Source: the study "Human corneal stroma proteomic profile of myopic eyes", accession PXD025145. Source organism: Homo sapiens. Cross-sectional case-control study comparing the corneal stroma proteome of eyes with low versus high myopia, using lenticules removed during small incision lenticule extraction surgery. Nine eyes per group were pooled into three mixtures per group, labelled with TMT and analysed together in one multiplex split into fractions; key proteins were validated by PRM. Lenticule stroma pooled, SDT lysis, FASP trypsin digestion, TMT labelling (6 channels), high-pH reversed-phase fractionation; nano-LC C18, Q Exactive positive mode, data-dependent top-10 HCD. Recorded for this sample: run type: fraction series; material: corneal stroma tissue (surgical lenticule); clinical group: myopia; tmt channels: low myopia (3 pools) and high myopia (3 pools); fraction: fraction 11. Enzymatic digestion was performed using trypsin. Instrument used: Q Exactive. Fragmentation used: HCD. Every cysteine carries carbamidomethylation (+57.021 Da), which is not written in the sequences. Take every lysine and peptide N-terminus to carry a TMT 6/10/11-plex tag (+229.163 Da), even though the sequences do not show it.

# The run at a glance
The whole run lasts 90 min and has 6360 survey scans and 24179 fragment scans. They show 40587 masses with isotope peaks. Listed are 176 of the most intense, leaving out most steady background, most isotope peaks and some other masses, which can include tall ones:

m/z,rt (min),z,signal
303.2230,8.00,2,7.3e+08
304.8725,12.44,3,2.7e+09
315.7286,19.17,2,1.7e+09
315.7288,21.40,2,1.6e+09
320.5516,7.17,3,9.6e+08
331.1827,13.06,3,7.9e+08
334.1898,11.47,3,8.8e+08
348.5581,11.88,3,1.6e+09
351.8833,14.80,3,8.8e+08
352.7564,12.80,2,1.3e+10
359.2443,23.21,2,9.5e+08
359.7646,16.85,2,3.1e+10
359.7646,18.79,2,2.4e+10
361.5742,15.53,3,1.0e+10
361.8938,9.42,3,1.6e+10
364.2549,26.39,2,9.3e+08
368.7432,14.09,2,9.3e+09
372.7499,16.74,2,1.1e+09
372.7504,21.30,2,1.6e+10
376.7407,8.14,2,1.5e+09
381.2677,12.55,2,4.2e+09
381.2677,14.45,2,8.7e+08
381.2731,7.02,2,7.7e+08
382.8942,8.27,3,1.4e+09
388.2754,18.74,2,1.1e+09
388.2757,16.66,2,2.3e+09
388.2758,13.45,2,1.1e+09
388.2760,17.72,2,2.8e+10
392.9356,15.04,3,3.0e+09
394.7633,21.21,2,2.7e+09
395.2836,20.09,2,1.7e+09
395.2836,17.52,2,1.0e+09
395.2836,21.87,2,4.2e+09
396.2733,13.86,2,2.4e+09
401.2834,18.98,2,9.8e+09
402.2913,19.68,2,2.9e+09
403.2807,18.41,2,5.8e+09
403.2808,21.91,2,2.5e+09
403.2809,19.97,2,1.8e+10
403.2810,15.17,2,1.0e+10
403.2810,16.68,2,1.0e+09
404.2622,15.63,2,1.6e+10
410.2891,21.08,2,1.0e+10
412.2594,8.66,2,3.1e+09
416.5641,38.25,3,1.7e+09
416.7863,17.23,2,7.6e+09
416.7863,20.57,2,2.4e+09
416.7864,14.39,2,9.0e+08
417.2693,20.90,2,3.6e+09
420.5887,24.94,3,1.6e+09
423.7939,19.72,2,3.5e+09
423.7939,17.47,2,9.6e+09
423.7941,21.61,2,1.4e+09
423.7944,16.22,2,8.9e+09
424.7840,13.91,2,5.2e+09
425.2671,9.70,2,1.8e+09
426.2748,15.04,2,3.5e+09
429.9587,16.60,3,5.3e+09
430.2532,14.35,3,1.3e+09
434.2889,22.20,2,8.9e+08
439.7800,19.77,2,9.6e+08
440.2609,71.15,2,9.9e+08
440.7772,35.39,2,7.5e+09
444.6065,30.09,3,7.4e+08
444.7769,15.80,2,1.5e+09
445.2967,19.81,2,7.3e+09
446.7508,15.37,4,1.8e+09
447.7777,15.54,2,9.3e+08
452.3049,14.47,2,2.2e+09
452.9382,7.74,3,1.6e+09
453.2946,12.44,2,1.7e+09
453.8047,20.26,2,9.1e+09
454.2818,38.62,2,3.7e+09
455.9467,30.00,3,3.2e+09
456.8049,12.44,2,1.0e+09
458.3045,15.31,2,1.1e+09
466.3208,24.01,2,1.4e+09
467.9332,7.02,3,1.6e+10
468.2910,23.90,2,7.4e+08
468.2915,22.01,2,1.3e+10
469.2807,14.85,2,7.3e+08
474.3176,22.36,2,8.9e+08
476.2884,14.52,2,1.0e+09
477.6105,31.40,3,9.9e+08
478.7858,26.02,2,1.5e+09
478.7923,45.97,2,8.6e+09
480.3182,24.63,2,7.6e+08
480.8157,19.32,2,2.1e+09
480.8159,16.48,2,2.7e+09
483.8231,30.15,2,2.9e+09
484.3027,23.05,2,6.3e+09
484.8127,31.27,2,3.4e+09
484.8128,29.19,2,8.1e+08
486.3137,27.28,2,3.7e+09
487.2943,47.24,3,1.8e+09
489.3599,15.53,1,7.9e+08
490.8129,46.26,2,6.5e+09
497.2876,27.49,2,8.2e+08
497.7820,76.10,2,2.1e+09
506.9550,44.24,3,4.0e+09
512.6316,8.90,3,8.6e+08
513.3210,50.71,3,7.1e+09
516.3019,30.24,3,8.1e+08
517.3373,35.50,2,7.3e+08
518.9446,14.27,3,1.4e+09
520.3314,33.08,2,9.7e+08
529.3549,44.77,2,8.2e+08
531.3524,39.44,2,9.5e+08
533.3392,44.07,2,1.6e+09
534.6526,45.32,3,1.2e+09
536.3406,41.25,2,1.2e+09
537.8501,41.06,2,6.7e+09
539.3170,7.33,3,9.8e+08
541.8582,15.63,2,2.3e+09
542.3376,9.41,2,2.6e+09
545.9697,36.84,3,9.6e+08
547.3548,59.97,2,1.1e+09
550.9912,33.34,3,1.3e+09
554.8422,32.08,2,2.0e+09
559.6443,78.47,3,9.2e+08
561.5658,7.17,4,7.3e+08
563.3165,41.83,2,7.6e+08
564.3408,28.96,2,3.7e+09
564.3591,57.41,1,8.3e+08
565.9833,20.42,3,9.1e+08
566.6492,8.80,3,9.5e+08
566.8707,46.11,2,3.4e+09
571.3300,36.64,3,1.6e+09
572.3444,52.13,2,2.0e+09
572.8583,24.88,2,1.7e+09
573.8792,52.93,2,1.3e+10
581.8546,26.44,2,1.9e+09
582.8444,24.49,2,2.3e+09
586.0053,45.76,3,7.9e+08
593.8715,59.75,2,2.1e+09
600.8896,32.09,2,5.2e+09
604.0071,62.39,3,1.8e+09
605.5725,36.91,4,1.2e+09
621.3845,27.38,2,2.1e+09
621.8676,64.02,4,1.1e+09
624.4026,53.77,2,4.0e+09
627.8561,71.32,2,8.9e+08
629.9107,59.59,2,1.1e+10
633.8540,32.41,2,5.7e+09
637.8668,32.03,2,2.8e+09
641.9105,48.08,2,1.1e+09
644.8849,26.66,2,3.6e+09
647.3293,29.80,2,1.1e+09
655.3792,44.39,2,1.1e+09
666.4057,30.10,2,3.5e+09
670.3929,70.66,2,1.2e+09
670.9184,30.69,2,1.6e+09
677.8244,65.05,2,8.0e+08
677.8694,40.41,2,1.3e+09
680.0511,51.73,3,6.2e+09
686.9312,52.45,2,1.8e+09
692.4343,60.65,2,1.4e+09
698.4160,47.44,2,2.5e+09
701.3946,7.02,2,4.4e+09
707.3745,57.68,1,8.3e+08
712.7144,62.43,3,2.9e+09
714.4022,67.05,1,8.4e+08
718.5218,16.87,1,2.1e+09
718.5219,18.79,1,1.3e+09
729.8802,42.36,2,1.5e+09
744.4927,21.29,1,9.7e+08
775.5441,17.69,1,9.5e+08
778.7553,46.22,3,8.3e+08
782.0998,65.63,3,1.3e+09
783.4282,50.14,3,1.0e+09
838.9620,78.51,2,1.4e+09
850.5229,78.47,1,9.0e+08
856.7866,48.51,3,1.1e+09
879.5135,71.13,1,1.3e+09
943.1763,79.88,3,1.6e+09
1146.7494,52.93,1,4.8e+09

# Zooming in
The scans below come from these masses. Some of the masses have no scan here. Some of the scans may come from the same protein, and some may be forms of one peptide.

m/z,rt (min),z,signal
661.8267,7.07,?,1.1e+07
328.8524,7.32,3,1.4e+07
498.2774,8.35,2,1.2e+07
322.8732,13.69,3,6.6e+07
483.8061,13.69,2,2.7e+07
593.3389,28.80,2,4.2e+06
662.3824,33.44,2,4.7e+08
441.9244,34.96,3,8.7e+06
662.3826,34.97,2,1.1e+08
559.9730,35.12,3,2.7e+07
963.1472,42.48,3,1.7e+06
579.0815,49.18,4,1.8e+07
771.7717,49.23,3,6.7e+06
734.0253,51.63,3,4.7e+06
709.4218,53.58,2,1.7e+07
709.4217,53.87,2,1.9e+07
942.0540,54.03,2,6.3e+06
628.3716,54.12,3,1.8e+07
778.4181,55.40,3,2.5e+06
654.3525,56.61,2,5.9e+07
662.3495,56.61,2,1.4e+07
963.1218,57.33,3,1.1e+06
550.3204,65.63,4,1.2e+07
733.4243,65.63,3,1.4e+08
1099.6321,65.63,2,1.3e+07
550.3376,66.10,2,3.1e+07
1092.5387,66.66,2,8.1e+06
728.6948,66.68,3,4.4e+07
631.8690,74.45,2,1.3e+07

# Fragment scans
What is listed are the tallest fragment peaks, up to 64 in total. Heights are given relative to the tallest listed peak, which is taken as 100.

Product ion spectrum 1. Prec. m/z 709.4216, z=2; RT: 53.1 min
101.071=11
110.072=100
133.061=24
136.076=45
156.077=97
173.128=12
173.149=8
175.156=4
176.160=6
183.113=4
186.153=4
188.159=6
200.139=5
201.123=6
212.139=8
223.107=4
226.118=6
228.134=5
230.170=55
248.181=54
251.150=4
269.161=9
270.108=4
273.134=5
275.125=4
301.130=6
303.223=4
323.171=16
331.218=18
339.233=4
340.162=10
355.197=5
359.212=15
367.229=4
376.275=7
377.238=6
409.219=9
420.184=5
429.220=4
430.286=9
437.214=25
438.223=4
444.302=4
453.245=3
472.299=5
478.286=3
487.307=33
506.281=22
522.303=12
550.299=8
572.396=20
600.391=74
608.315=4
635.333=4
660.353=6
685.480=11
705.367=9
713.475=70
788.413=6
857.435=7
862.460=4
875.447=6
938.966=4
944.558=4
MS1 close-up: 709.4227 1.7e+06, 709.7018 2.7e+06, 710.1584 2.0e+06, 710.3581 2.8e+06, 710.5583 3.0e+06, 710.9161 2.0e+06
Ions assigned: immonium Q at 101.071, immonium H at 110.072, y1 at 156.077, int(NI-CO) at 200.139, int(PQ) at 226.118, int(NI) at 228.134, whole tag at 230.170, y2-H2O at 251.150, y2 at 269.161, a1 at 303.223, int(PPQ) at 323.171, b1 at 331.218, int(PQN) at 340.162, b2 at 430.286, int(PPQN) at 437.214, int(PQNI) at 453.245, b3 at 487.307, int(PPQNI) at 550.299, a4 at 572.396, b4 at 600.391, y5 at 608.315, a5 at 685.480, y6 at 705.367, b5 at 713.475
Possible identities:
  TVGLLPPQNIH	99%

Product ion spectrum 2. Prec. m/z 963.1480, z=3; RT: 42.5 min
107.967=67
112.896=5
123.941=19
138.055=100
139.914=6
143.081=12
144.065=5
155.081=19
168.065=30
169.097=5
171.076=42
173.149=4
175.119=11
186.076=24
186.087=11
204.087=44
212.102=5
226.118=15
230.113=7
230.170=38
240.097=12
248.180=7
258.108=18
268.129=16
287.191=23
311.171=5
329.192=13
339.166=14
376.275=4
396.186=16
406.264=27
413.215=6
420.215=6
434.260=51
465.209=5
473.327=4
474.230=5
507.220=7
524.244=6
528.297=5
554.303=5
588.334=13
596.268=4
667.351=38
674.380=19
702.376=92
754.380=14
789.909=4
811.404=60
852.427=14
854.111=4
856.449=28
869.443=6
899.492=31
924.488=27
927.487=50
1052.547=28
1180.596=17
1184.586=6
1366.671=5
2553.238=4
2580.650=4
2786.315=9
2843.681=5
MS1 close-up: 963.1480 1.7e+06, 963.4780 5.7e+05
Ions assigned: int(P[Oxidation]G-CO) at 143.081, int(PG) at 155.081, int(PA) at 169.097, int(P[Oxidation]G) at 171.076, y1 at 175.119, int(GQ) at 186.087, int(NP) at 212.102, int(PGA) at 226.118, whole tag at 230.170, int(P[Oxidation]GS-H2O) at 240.097, int(P[Oxidation]GS) at 258.108, int(P[Oxidation]GP) at 268.129, b1 at 287.191, y3 at 329.192, int(PGAP[Oxidation]) at 339.166, int(PGAP[Oxidation]G) at 396.186, a2 at 406.264, b2 at 434.260, int(P[Oxidation]GPAGQ) at 524.244, y6 at 554.303, b4 at 588.334, y7 at 667.351, a5 at 674.380, b5 at 702.376, y8 at 754.380, y9 at 811.404, y19 2+ at 852.427, b7 at 856.449, a8 at 899.492, y10 at 924.488, b8 at 927.487, y12 at 1052.547, y13 at 1180.596, b11 at 1184.586
Possible identities:
  GFPGNPGAP[Oxidation]GSP[Oxidation]GPAGQQGAIGSP[Oxidation]GPAGPR	70%

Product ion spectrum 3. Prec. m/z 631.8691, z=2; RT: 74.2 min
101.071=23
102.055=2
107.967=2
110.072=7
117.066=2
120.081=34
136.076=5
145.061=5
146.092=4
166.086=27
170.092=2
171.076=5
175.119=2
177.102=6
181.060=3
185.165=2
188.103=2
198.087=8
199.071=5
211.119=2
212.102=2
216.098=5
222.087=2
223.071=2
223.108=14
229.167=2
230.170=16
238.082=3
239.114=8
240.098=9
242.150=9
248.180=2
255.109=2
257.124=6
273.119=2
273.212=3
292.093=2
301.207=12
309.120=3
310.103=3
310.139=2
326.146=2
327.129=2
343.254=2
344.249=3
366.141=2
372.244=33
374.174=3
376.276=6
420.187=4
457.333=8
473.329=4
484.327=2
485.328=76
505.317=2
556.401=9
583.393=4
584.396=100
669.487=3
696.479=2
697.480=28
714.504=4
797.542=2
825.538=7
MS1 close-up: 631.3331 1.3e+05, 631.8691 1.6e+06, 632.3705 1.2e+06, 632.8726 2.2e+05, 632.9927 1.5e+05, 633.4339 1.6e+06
Ions assigned: immonium Q at 101.071, int(SG-CO) at 117.066, immonium F at 120.081, int(SG) at 145.061, y1 at 166.086, int(QS-CO) at 188.103, int(QS-H2O) at 198.087, int(QS) at 216.098, y2 at 223.108, whole tag at 230.170, int(IQ) at 242.150, int(QSG-H2O) at 255.109, int(QQ) at 257.124, int(QSG) at 273.119, a1 at 273.212, b1 at 301.207, y3 at 310.139, a2 at 344.249, b2 at 372.244, y4-H2O at 420.187, a3 at 457.333, b3 at 485.328, a4 at 556.401, b4 at 584.396, a5 at 669.487, b5 at 697.480, a6 at 797.542, b6 at 825.538
Possible identities:
  AALVIQQSGF	99%

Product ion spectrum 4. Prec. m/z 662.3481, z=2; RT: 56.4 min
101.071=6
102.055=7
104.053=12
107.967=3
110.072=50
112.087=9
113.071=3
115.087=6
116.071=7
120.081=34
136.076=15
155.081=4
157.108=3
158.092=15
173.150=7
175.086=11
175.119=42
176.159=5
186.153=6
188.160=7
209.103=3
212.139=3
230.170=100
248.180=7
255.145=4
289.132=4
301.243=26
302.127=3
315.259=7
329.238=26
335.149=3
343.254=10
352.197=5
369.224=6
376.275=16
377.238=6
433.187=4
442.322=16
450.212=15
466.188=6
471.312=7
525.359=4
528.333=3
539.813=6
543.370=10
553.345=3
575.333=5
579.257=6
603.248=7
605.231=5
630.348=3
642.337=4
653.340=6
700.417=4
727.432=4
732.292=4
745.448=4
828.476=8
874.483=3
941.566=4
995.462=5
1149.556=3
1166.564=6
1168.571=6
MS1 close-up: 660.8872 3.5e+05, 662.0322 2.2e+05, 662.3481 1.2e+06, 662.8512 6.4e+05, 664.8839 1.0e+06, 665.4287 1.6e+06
Ions assigned: immonium E at 102.055, immonium M at 104.053, immonium R-NH3 at 112.087, y1-H2O at 157.108, y1-NH3 at 158.092, y1 at 175.119, whole tag at 230.170, y2-NH3 at 289.132, a1 at 301.243, b1 at 329.238, y4-NH3 at 433.187, b2 at 442.322, y4 at 450.212, b3-H2O at 525.359, b3 at 543.370, y5 at 579.257, prec-H2O 2+ at 653.340, b4-H2O at 727.432, b4 at 745.448, b5 at 874.483, y8 at 995.462
Possible identities:
  VLTW[Oxidation]ESGMR	90%

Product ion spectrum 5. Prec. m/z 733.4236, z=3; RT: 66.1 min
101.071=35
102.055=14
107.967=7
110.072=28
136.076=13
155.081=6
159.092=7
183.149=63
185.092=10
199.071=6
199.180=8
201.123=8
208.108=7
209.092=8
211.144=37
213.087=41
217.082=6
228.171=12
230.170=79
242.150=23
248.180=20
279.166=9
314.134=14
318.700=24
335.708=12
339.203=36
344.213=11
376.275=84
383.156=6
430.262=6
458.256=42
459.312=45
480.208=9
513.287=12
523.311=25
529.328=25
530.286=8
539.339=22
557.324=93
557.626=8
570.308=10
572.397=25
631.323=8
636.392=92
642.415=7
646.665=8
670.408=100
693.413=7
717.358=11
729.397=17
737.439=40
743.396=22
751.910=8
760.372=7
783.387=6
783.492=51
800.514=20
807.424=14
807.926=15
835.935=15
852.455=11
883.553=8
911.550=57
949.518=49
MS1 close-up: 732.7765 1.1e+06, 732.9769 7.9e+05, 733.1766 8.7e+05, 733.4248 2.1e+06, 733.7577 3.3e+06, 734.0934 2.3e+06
Ions assigned: immonium Q at 101.071, immonium Y at 136.076, int(PL-CO) at 183.149, int(PD-CO) at 185.092, int(DT-H2O) at 199.071, int(PL) at 211.144, int(PD) at 213.087, int(DT) at 217.082, whole tag at 230.170, int(LQ) at 242.150, int(PDT) at 314.134, y3 2+ at 318.700, int(LQP) at 339.203, b1 at 344.213, y1 at 376.275, a2 at 430.262, b2 at 458.256, a3 at 529.328, y7-H2O 2+ at 530.286, y2 at 539.339, b3 at 557.324, y3 at 636.392, a4 at 642.415, b4 at 670.408, y4 at 737.439, b5 at 783.492, a6 at 883.553, b6 at 911.550, y6 at 949.518
Possible identities:
  NNVILQPLQPDTPYK	99%

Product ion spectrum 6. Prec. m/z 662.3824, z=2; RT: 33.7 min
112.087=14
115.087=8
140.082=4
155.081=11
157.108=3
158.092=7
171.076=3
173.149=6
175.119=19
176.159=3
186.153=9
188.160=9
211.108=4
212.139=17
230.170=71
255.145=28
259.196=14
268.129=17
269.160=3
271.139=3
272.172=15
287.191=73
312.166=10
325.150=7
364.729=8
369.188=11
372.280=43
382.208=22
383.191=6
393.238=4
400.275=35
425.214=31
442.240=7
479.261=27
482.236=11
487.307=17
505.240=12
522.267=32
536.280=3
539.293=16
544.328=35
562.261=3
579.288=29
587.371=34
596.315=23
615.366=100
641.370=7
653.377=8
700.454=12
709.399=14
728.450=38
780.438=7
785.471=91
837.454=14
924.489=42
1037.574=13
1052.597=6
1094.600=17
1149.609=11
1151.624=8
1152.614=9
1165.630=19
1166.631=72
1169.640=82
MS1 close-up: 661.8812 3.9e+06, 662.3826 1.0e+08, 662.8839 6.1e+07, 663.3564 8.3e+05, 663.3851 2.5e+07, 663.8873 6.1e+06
Ions assigned: immonium R-NH3 at 112.087, int(GP) at 155.081, y1-H2O at 157.108, y1-NH3 at 158.092, int(P[Oxidation]G) at 171.076, y1 at 175.119, int(PP[Oxidation]) at 211.108, whole tag at 230.170, y2-NH3 at 255.145, a1 at 259.196, int(GPP[Oxidation]) at 268.129, y2 at 272.172, b1 at 287.191, y3-NH3 at 312.166, int(GPP[Oxidation]G) at 325.150, a2 at 372.280, y8-NH3 2+ at 382.208, b2 at 400.275, y4-NH3 at 425.214, y4 at 442.240, b3 at 487.307, y5-NH3 at 522.267, y5 at 539.293, b4 at 544.328, y6-NH3 at 579.288, a5 at 587.371, y6 at 596.315, b5 at 615.366, prec-H2O 2+ at 653.377, a6 at 700.454, y7 at 709.399, b6 at 728.450, y8 at 780.438, b7 at 785.471, y9 at 837.454, y10 at 924.489, y11 at 1037.574, b10 at 1052.597
Possible identities:
  GISGAIGPP[Oxidation]GPR	75%

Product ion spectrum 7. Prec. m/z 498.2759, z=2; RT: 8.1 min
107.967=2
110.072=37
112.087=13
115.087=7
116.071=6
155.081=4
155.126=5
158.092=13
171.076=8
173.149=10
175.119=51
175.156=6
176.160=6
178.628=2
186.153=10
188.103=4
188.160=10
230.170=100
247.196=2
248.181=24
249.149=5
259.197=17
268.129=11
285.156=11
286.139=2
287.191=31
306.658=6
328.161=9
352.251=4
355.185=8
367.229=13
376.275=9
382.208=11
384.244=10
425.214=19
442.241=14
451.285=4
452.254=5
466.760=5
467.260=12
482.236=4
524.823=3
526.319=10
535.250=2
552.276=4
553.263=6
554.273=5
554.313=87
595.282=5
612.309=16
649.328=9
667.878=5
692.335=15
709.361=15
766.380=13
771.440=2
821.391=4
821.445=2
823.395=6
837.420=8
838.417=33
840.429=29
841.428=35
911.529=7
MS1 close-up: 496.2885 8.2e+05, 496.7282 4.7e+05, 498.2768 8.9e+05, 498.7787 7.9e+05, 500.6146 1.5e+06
Ions assigned: immonium R-NH3 at 112.087, y1-NH3 at 158.092, y1 at 175.119, whole tag at 230.170, a1 at 259.197, int(PP[Oxidation]G) at 268.129, b1 at 287.191, y6 2+ at 306.658, y3-NH3 at 328.161, y7 2+ at 355.185, b2 at 384.244, y4-NH3 at 425.214, y4 at 442.241, y5-NH3 at 482.236, a4 at 526.319, int(PP[Oxidation]GPP[Oxidation]G) at 535.250, b4 at 554.313, y6-NH3 at 595.282, y6 at 612.309, y7-NH3 at 692.335, y7 at 709.361
Possible identities:
  GPP[Oxidation]GPP[Oxidation]GR	35%

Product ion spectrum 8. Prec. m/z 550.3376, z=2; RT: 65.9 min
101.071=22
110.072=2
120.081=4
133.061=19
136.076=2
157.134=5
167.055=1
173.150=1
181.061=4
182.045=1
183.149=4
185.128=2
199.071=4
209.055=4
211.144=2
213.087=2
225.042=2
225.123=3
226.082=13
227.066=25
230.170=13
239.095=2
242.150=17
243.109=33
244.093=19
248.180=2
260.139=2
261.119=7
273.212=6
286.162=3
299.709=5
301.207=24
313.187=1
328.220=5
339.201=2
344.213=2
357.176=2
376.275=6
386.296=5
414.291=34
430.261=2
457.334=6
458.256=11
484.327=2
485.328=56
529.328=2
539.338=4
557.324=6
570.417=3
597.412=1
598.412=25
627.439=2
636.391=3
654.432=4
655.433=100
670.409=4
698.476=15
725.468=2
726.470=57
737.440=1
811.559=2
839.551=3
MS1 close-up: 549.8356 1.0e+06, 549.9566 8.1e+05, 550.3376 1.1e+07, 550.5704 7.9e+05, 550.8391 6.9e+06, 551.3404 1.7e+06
Ions assigned: immonium Q at 101.071, y1 at 133.061, int(LA-CO) at 157.134, int(LA) at 185.128, whole tag at 230.170, int(LQ) at 242.150, y2-H2O at 243.109, y2-NH3 at 244.093, y2 at 261.119, a1 at 273.212, b1 at 301.207, int(ALQ) at 313.187, y3-NH3 at 357.176, a2 at 386.296, b2 at 414.291, a3 at 457.334, b3 at 485.328, a4 at 570.417, b4 at 598.412, a5 at 627.439, b5 at 655.433, a6 at 698.476, b6 at 726.470, a7 at 811.559, b7 at 839.551
Possible identities:
  ALALGALQN	99%

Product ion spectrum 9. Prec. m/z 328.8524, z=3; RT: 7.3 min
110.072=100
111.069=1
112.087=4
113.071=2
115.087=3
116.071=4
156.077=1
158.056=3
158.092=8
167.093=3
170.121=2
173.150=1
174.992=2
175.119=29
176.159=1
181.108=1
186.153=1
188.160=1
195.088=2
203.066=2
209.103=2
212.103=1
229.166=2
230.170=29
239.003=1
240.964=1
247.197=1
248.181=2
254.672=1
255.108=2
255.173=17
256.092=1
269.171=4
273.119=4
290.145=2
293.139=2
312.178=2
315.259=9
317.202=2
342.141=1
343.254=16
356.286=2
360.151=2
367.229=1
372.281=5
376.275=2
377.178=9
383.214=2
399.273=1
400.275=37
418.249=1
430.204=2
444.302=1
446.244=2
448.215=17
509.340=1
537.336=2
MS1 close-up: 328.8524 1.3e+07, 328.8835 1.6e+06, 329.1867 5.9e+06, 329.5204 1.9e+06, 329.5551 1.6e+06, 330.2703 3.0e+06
Ions assigned: immonium H at 110.072, immonium R-NH3 at 112.087, y1-NH3 at 158.092, int(GH-CO) at 167.093, y1 at 175.119, int(HA-CO) at 181.108, int(GH) at 195.088, int(SD) at 203.066, int(HA) at 209.103, whole tag at 230.170, b3 2+ at 269.171, y2-NH3 at 273.119, y2 at 290.145, y5 2+ at 293.139, a1 at 315.259, b1 at 343.254, y3-NH3 at 360.151, a2 at 372.281, y3 at 377.178, b2 at 400.275, y4-H2O at 430.204, y4 at 448.215, a3 at 509.340, b3 at 537.336
Possible identities:
  LGHASDR	98%

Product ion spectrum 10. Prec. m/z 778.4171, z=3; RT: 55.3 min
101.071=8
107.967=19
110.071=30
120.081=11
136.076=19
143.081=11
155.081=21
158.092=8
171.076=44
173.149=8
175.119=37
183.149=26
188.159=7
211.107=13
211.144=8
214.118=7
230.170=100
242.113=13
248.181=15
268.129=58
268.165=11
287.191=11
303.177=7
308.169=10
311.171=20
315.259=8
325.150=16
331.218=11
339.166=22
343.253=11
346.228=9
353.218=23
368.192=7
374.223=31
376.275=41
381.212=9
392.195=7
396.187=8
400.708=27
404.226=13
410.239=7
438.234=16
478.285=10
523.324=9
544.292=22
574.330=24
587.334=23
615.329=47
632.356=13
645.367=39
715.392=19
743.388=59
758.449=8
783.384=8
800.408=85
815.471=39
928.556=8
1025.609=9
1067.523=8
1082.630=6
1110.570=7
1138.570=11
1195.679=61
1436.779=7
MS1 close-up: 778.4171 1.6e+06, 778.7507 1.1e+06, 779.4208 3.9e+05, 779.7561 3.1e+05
Ions assigned: immonium Q at 101.071, int(P[Oxidation]G-CO) at 143.081, int(GP) at 155.081, y1-NH3 at 158.092, int(P[Oxidation]G) at 171.076, y1 at 175.119, int(PL-CO) at 183.149, int(PP[Oxidation]) at 211.107, int(PL) at 211.144, whole tag at 230.170, int(P[Oxidation]GA) at 242.113, int(GPP[Oxidation]) at 268.129, int(GPL) at 268.165, b1 at 287.191, y3 at 303.177, int(GPP[Oxidation]G) at 325.150, int(PP[Oxidation]GA) at 339.166, a2 at 346.228, b2 at 374.223, int(P[Oxidation]GPL) at 381.212, int(QGPP[Oxidation]) at 396.187, y4 at 404.226, int(P[Oxidation]GPLG) at 438.234, b4 at 544.292, y6 at 574.330, a5 at 587.334, b5 at 615.329, y7 at 645.367, a6 at 715.392, b6 at 743.388, y8 at 758.449, b7-NH3 at 783.384, b7 at 800.408, y9 at 815.471, y10 at 928.556, y11 at 1025.609, b10 at 1067.523, y12 at 1082.630, a11 at 1110.570, b11 at 1138.570, y13 at 1195.679, y16 at 1436.779
Possible identities:
  GSP[Oxidation]GAQGPP[Oxidation]GAP[Oxidation]GPLGIAGITGAR	70%

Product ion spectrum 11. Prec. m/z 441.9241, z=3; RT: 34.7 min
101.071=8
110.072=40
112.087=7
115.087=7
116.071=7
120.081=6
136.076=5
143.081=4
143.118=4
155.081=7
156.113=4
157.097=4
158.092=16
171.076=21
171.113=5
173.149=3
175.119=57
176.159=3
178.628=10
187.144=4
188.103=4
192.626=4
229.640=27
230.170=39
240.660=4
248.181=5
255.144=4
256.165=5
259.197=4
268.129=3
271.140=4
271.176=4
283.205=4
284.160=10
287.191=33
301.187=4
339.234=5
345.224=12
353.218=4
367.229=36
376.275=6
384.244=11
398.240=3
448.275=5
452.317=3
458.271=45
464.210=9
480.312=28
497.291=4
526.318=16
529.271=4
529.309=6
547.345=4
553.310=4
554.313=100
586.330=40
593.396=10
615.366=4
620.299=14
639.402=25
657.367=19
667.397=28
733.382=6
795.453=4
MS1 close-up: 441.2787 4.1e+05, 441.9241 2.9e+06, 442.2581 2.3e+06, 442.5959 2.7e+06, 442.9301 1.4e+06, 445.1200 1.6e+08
Ions assigned: immonium R-NH3 at 112.087, int(P[Oxidation]G-CO) at 143.081, int(GL-CO) at 143.118, y1-NH3 at 158.092, int(P[Oxidation]G) at 171.076, int(GL) at 171.113, y1 at 175.119, y4 2+ at 229.640, whole tag at 230.170, a1 at 259.197, int(PP[Oxidation]G) at 268.129, y2-NH3 at 271.176, int(P[Oxidation]GL) at 284.160, b1 at 287.191, y3 at 345.224, b2 at 384.244, y4 at 458.271, b3 at 497.291, a4 at 526.318, y5 at 529.309, b4 at 554.313, y6 at 586.330, a5 at 639.402, y7 at 657.367, b5 at 667.397, b7 at 795.453
Possible identities:
  GPP[Oxidation]GLAGAP[Oxidation]GLR	90%

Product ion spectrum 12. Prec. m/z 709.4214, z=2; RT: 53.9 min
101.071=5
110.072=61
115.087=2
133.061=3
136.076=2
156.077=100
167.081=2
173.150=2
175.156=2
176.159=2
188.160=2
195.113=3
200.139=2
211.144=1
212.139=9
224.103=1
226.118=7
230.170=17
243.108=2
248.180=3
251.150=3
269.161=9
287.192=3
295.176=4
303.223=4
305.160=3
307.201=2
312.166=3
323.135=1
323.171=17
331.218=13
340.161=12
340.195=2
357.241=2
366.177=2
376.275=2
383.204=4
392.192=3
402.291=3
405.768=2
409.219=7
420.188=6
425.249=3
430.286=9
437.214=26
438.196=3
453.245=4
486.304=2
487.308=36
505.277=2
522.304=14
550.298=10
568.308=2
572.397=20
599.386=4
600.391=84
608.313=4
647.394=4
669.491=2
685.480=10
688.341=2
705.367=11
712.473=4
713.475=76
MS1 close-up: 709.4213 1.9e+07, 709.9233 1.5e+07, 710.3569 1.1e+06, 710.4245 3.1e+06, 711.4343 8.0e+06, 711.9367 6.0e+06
The same precursor as scan 1. Recurring here: scan 1's b2, b3, b4, b5, y1, y2, y5 and y6.
Ions assigned: immonium Q at 101.071, immonium H at 110.072, y1 at 156.077, int(PP) at 195.113, int(LP) at 211.144, int(PQ) at 226.118, whole tag at 230.170, int(QN) at 243.108, y2-H2O at 251.150, y2 at 269.161, a1 at 303.223, int(PPQ) at 323.171, b1 at 331.218, int(PQN) at 340.161, y3-NH3 at 366.177, y3 at 383.204, a2 at 402.291, b2 at 430.286, int(PPQN) at 437.214, int(PQNI) at 453.245, b3 at 487.308, int(PPQNI) at 550.298, a4 at 572.397, b4 at 600.391, y5 at 608.313, a5 at 685.480, y6-NH3 at 688.341, y6 at 705.367, b5 at 713.475
Possible identities:
  TVGLLPPQNIH	99%

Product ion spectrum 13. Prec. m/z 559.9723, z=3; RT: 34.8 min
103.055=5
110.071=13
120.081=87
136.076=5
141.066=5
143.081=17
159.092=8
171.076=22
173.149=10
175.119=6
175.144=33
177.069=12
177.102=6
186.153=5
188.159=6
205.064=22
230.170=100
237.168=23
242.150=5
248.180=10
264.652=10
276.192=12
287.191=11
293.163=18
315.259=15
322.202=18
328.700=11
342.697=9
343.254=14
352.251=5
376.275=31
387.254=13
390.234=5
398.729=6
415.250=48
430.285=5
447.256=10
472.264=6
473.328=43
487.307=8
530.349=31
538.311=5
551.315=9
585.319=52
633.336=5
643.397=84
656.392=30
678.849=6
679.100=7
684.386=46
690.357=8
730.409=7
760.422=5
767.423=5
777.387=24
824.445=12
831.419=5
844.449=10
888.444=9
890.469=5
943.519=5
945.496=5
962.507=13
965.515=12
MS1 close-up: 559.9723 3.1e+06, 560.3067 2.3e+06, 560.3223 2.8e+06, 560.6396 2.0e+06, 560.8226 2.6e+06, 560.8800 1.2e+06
Ions assigned: immonium F at 120.081, int(P[Oxidation]G-CO) at 143.081, int(P[Oxidation]G) at 171.076, int(M[Oxidation]G-CO) at 177.069, int(M[Oxidation]G) at 205.064, whole tag at 230.170, y2 2+ at 237.168, b1 at 287.191, y4 2+ at 322.202, y1 at 376.275, a2 at 387.254, b2 at 415.250, y2 at 473.328, y3 at 530.349, b4 at 585.319, y4 at 643.397, a5 at 656.392, b5 at 684.386, b6-CH4SO at 767.423, b7-CH4SO at 824.445, b6 at 831.419, b7 at 888.444
Possible identities:
  GQP[Oxidation]GVM[Oxidation]GFP[Oxidation]GPK	75%

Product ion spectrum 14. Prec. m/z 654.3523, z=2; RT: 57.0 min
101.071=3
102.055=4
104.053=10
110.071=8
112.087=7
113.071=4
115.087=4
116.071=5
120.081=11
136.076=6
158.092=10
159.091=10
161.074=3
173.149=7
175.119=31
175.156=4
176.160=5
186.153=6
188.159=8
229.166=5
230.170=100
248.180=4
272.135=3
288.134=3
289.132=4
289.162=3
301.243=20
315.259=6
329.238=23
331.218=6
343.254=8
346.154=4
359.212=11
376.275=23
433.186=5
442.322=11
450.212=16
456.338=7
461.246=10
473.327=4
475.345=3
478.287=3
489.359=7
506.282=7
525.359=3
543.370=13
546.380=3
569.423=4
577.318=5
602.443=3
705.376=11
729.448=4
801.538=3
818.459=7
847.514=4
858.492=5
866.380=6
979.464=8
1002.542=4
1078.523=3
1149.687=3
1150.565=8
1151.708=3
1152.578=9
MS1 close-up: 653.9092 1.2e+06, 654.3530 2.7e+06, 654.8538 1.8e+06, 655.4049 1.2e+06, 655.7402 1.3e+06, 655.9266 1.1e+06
Against scan 4, this peptide measures about 15.99 Da lighter. The peaks in common include that scan's b1, b2, b3, y1 and y4. Shifted by that mass: that scan's b4 to 729.448, b5 to 858.492, y8 to 979.464.
Ions assigned: immonium E at 102.055, immonium M at 104.053, immonium R-NH3 at 112.087, y1-NH3 at 158.092, immonium W at 159.091, y1 at 175.119, whole tag at 230.170, y2-NH3 at 289.132, a1 at 301.243, b1 at 329.238, y3-NH3 at 346.154, y4-NH3 at 433.186, b2 at 442.322, y4 at 450.212, b3-H2O at 525.359, b3 at 543.370, b4 at 729.448, b5 at 858.492, y7 at 866.380, y8 at 979.464, b7 at 1002.542
Possible identities:
  VLTWESGMR	99%

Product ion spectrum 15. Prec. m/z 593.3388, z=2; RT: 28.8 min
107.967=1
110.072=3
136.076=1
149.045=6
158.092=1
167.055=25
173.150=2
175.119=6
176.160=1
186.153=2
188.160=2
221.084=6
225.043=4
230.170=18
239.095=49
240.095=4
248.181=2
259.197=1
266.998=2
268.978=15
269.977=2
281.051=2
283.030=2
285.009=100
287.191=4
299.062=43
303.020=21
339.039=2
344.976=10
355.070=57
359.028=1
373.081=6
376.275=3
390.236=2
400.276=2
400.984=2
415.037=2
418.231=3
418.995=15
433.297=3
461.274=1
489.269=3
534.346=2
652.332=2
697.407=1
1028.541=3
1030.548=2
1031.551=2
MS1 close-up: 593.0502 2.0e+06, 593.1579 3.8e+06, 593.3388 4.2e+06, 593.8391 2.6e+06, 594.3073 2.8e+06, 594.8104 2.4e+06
Ions assigned: immonium Y at 136.076, whole tag at 230.170, a1 at 259.197, b1 at 287.191, y1 at 376.275, a2 at 390.236, b2 at 418.231, y2 at 433.297, a3 at 461.274, b3 at 489.269, y3 at 534.346, b4 at 652.332, y4 at 697.407
Possible identities:
  GMAYTGK	80%

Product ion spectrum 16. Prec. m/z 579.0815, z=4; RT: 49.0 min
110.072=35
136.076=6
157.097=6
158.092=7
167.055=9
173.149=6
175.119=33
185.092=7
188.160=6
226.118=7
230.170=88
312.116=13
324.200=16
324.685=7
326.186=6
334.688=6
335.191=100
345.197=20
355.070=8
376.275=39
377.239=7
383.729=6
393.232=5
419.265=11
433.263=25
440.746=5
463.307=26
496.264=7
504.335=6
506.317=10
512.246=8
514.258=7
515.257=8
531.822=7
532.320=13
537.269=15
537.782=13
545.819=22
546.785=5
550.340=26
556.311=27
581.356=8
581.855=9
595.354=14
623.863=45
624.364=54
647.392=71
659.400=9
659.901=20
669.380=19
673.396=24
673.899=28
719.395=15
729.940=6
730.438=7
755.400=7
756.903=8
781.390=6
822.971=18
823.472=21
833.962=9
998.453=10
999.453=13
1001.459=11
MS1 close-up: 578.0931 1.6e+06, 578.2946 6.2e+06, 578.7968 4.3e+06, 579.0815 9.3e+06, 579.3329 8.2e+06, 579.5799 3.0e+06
Ions assigned: immonium Y at 136.076, whole tag at 230.170, y4 2+ at 324.200, b1 at 345.197, y1 at 376.275, b3 2+ at 433.263, y2 at 463.307, b5 2+ at 545.819, y3 at 550.340, b6 2+ at 595.354, b7 2+ at 623.863, b7 2+ M+1 at 624.364, y4 at 647.392, b8 2+ at 673.396, b8 2+ M+1 at 673.899, b9 2+ at 729.940, b9 2+ M+1 at 730.438, b11 2+ at 833.962
Possible identities:
  DYKPQVGVIADPSSK + a sodium ion in place of a proton (+21.982 Da) (site open)	90%

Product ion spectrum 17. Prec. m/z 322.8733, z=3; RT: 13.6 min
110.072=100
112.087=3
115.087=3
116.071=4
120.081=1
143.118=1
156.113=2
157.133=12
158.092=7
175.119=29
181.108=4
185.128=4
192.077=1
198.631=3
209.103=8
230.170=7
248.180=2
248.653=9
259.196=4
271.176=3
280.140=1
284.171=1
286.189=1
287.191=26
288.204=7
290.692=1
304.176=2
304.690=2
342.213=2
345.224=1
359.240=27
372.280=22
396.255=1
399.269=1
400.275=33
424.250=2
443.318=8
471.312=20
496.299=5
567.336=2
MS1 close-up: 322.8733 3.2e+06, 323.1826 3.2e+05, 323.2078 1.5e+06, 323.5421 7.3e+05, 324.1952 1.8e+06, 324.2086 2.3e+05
Ions assigned: immonium H at 110.072, immonium R-NH3 at 112.087, int(LA-CO) at 157.133, y1-NH3 at 158.092, y1 at 175.119, int(AH-CO) at 181.108, int(LA) at 185.128, int(AH) at 209.103, whole tag at 230.170, y4 2+ at 248.653, a1 at 259.196, y2-NH3 at 271.176, int(AHA) at 280.140, y5 2+ at 284.171, b1 at 287.191, y2 at 288.204, b4 2+ at 304.690, y3-NH3 at 342.213, y3 at 359.240, a2 at 372.280, b2 at 400.275, a3 at 443.318, b3 at 471.312, y4 at 496.299, y5 at 567.336
Possible identities:
  GLAHAIR	98%

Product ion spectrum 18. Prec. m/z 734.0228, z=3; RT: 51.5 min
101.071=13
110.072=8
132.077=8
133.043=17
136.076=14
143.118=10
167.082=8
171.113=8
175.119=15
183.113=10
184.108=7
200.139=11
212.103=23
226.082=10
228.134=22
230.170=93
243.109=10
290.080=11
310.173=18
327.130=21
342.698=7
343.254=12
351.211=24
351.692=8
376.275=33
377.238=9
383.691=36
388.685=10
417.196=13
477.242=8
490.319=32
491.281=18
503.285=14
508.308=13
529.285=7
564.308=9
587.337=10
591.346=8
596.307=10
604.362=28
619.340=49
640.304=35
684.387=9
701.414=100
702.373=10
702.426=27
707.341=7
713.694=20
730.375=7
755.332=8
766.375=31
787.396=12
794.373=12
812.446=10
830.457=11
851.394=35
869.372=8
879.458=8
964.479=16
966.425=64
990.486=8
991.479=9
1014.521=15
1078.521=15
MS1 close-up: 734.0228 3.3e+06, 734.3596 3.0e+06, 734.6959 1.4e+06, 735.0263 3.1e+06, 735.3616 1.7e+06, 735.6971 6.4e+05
Ions assigned: immonium Q at 101.071, immonium Y at 136.076, y1 at 175.119, whole tag at 230.170, int(PND) at 327.130, b1 at 377.238, y4 at 477.242, b2 at 491.281, a3 at 591.346, b3 at 619.340, y5 at 640.304, b4-CH4SO at 702.373, y6 at 755.332, b4 at 766.375, y7 at 869.372, b5 at 879.458, y8 at 966.425
Possible identities:
  FNQM[Oxidation]LNQIPNDYQSSR	90%

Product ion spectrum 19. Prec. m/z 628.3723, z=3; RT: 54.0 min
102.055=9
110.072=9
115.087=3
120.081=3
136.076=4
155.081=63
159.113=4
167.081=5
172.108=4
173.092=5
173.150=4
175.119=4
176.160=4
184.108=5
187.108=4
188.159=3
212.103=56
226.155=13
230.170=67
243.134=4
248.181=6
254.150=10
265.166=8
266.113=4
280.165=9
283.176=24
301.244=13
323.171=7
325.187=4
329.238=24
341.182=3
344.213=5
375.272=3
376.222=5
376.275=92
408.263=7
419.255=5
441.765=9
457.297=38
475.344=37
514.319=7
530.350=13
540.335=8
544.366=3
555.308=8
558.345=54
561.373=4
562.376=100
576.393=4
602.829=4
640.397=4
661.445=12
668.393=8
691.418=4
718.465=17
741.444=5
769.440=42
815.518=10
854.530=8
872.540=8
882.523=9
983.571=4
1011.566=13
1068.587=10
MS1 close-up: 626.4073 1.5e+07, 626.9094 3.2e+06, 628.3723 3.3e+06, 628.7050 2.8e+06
Ions assigned: immonium E at 102.055, int(GP) at 155.081, int(VS-CO) at 159.113, int(PN-CO) at 184.108, int(VS) at 187.108, int(PN) at 212.103, whole tag at 230.170, int(LE) at 243.134, int(PGV) at 254.150, a1 at 301.244, int(PNL) at 325.187, b1 at 329.238, int(PGVS) at 341.182, y1 at 376.275, y6 2+ at 408.263, b2 at 457.297, y2 at 475.344, a3 at 530.350, b3-H2O at 540.335, y3-H2O at 544.366, b3 at 558.345, y3 at 562.376, y4 at 661.445, y5 at 718.465, a5 at 741.444, b5 at 769.440, y6 at 815.518, y7-H2O at 854.530, y7 at 872.540, b6 at 882.523, y8-H2O at 983.571, b7 at 1011.566, b8 at 1068.587
Possible identities:
  VQTPNLEGPGVSVK	99%

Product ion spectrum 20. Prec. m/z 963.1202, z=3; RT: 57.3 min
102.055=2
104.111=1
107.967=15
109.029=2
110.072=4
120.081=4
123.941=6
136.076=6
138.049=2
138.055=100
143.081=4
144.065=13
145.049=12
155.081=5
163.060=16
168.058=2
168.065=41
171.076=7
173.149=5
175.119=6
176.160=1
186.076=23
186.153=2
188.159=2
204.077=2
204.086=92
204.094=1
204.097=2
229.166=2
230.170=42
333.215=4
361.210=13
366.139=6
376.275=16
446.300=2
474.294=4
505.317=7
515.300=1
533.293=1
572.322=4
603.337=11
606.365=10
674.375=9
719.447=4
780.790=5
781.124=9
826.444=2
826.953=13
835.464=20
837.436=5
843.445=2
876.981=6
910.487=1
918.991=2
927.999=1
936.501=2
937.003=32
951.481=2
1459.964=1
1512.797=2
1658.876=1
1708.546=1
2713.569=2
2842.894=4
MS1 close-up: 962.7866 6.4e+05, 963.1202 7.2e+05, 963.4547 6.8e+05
Ions assigned: immonium E at 102.055, immonium Y at 136.076, HexNAc fragment at 138.055, HexNAc fragment at 144.065, HexNAc-2H2O at 168.065, HexNAc-H2O at 186.076, HexNAc at 204.086, whole tag at 230.170, a1 at 333.215, b1 at 361.210, HexHexNAc at 366.139, y1 at 376.275, a2 at 446.300, b2 at 474.294, y2 at 505.317, b3 at 603.337, y3 at 606.365, b4 at 674.375, y4 at 719.447, Y0 2+ at 835.464, b5 at 837.436, Y1 2+ at 937.003, b6 at 951.481
Possible identities:
  MLEAYN[Glycan:HexNAc2Hex5]LTEK selected as M+1	90%

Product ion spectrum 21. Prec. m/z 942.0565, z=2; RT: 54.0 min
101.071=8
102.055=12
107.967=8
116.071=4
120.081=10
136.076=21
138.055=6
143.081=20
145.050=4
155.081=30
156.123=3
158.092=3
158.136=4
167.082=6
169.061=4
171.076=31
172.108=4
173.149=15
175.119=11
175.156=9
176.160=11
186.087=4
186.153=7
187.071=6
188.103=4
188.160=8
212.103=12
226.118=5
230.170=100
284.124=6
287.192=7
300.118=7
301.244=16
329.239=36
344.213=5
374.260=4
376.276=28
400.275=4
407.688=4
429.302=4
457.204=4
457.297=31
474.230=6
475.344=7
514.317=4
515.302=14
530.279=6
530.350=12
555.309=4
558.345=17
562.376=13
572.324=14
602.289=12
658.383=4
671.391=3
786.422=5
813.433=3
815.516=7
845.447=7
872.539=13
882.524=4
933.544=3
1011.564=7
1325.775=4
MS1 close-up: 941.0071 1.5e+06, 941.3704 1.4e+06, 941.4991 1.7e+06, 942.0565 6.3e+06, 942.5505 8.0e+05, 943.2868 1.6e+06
Same neutral mass as scan 19, at another charge and at about the same time. Shared peaks include that scan's b3, b6, b7, y1, y2, y3, y6 and y7.
Ions assigned: immonium Q at 101.071, immonium E at 102.055, int(GPG) at 212.103, whole tag at 230.170, int(EGP) at 284.124, a1 at 301.244, b1 at 329.239, y1 at 376.276, a2 at 429.302, b2 at 457.297, y2 at 475.344, a3 at 530.350, b3 at 558.345, y3 at 562.376, y6 at 815.516, y7 at 872.539, b6 at 882.524, prec-NH3 2+ at 933.544, b7 at 1011.564
Possible identities:
  VQTPNLEGPGVSVK	99%

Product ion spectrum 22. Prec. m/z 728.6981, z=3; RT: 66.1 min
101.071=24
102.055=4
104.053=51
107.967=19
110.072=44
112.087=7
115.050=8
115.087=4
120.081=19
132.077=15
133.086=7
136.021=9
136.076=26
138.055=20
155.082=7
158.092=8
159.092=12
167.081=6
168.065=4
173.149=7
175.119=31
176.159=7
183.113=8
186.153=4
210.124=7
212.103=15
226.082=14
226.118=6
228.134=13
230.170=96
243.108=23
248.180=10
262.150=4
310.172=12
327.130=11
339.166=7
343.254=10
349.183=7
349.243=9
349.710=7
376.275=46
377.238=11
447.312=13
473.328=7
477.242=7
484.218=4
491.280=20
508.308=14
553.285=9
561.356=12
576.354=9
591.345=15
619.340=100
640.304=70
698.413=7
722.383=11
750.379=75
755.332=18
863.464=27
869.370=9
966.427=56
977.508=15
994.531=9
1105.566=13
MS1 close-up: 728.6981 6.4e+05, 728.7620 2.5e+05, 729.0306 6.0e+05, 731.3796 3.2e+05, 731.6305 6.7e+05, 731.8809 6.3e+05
Relative to scan 18, the neutral mass is about 15.97 Da lighter. Recurring here: that scan's b2, b3, y1, y4, y5, y6, y7 and y8. Shifted by that mass: that scan's b5 to 863.464.
Ions assigned: immonium Q at 101.071, immonium M at 104.053, immonium R-NH3 at 112.087, immonium F at 120.081, immonium Y at 136.076, y1-NH3 at 158.092, y1 at 175.119, int(PN) at 212.103, int(LN) at 228.134, whole tag at 230.170, int(NQ) at 243.108, y2 at 262.150, int(PND) at 327.130, y3 at 349.183, a1 at 349.243, b1 at 377.238, y4 at 477.242, b2 at 491.280, a3 at 591.345, b3 at 619.340, y5 at 640.304, a4 at 722.383, b4 at 750.379, y6 at 755.332, b5 at 863.464, y7 at 869.370, y8 at 966.427, b6 at 977.508, b7 at 1105.566
Possible identities:
  FNQMLNQIPNDYQSSR	99%

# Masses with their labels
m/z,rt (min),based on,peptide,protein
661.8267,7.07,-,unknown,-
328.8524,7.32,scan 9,LGHASDR,TKT
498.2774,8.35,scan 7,GPP[Oxidation]GPP[Oxidation]GR (only a guess),"COL12A1 (or a close relative), if the peptide is right"
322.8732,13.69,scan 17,GLAHAIR,GSTM3 (or a close relative)
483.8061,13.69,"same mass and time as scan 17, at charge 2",GLAHAIR,GSTM3 (or a close relative)
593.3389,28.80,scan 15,GMAYTGK (uncertain),"TKT (or a close relative), if the peptide is right"
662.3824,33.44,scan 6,GISGAIGPP[Oxidation]GPR (uncertain),"COL12A1, if the peptide is right"
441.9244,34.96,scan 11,GPP[Oxidation]GLAGAP[Oxidation]GLR,COL3A1
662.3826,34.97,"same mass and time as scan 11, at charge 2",GPP[Oxidation]GLAGAP[Oxidation]GLR,COL3A1
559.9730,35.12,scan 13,GQP[Oxidation]GVM[Oxidation]GFP[Oxidation]GPK (uncertain),"COL3A1 (or a close relative), if the peptide is right"
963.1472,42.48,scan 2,GFPGNPGAP[Oxidation]GSP[Oxidation]GPAGQQGAIGSP[Oxidation]GPAGPR (uncertain),"COL3A1, if the peptide is right"
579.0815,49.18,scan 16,"DYKPQVGVIADPSSK and a sodium ion in place of a proton (+21.982 Da), position not fixed by the fragments",COL12A1
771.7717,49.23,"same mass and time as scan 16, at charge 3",DYKPQVGVIADPSSK + a sodium ion in place of a proton (+21.982 Da) (site open),COL12A1
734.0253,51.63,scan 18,FNQM[Oxidation]LNQIPNDYQSSR,COL12A1
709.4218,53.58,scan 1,TVGLLPPQNIH,COL12A1
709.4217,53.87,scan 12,TVGLLPPQNIH,COL12A1
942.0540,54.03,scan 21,VQTPNLEGPGVSVK,COL12A1
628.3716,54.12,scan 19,VQTPNLEGPGVSVK,COL12A1
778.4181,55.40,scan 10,GSP[Oxidation]GAQGPP[Oxidation]GAP[Oxidation]GPLGIAGITGAR (uncertain),"COL3A1, if the peptide is right"
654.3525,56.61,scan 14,VLTWESGMR,COL12A1
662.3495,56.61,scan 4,VLTW[Oxidation]ESGMR,COL12A1
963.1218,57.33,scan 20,MLEAYN[Glycan:HexNAc2Hex5]LTEK selected as M+1,COL12A1
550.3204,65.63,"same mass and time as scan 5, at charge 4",NNVILQPLQPDTPYK,COL12A1
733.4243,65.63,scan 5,NNVILQPLQPDTPYK,COL12A1
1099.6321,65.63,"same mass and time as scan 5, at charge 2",NNVILQPLQPDTPYK,COL12A1
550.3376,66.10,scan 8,ALALGALQN,COL12A1
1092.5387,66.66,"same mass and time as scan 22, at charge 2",FNQMLNQIPNDYQSSR,COL12A1
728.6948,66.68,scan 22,FNQMLNQIPNDYQSSR,COL12A1
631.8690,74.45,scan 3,AALVIQQSGF,COL12A1

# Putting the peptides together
- Scans 1, 3, 4, 5, 8, 12, 14, 16, 18, 19, 20, 21 and 22: 9 peptides of Collagen alpha-1(XII) chain (COL12A1, Q99715). These scans cover residues 2078-2092, 2113-2123, 2274-2287, 2385-2393, 2414-2422, 2444-2453, 2523-2532, 2603-2617 and 2923-2938 of its 3063 residues. Scans 6 and 7 may belong here too.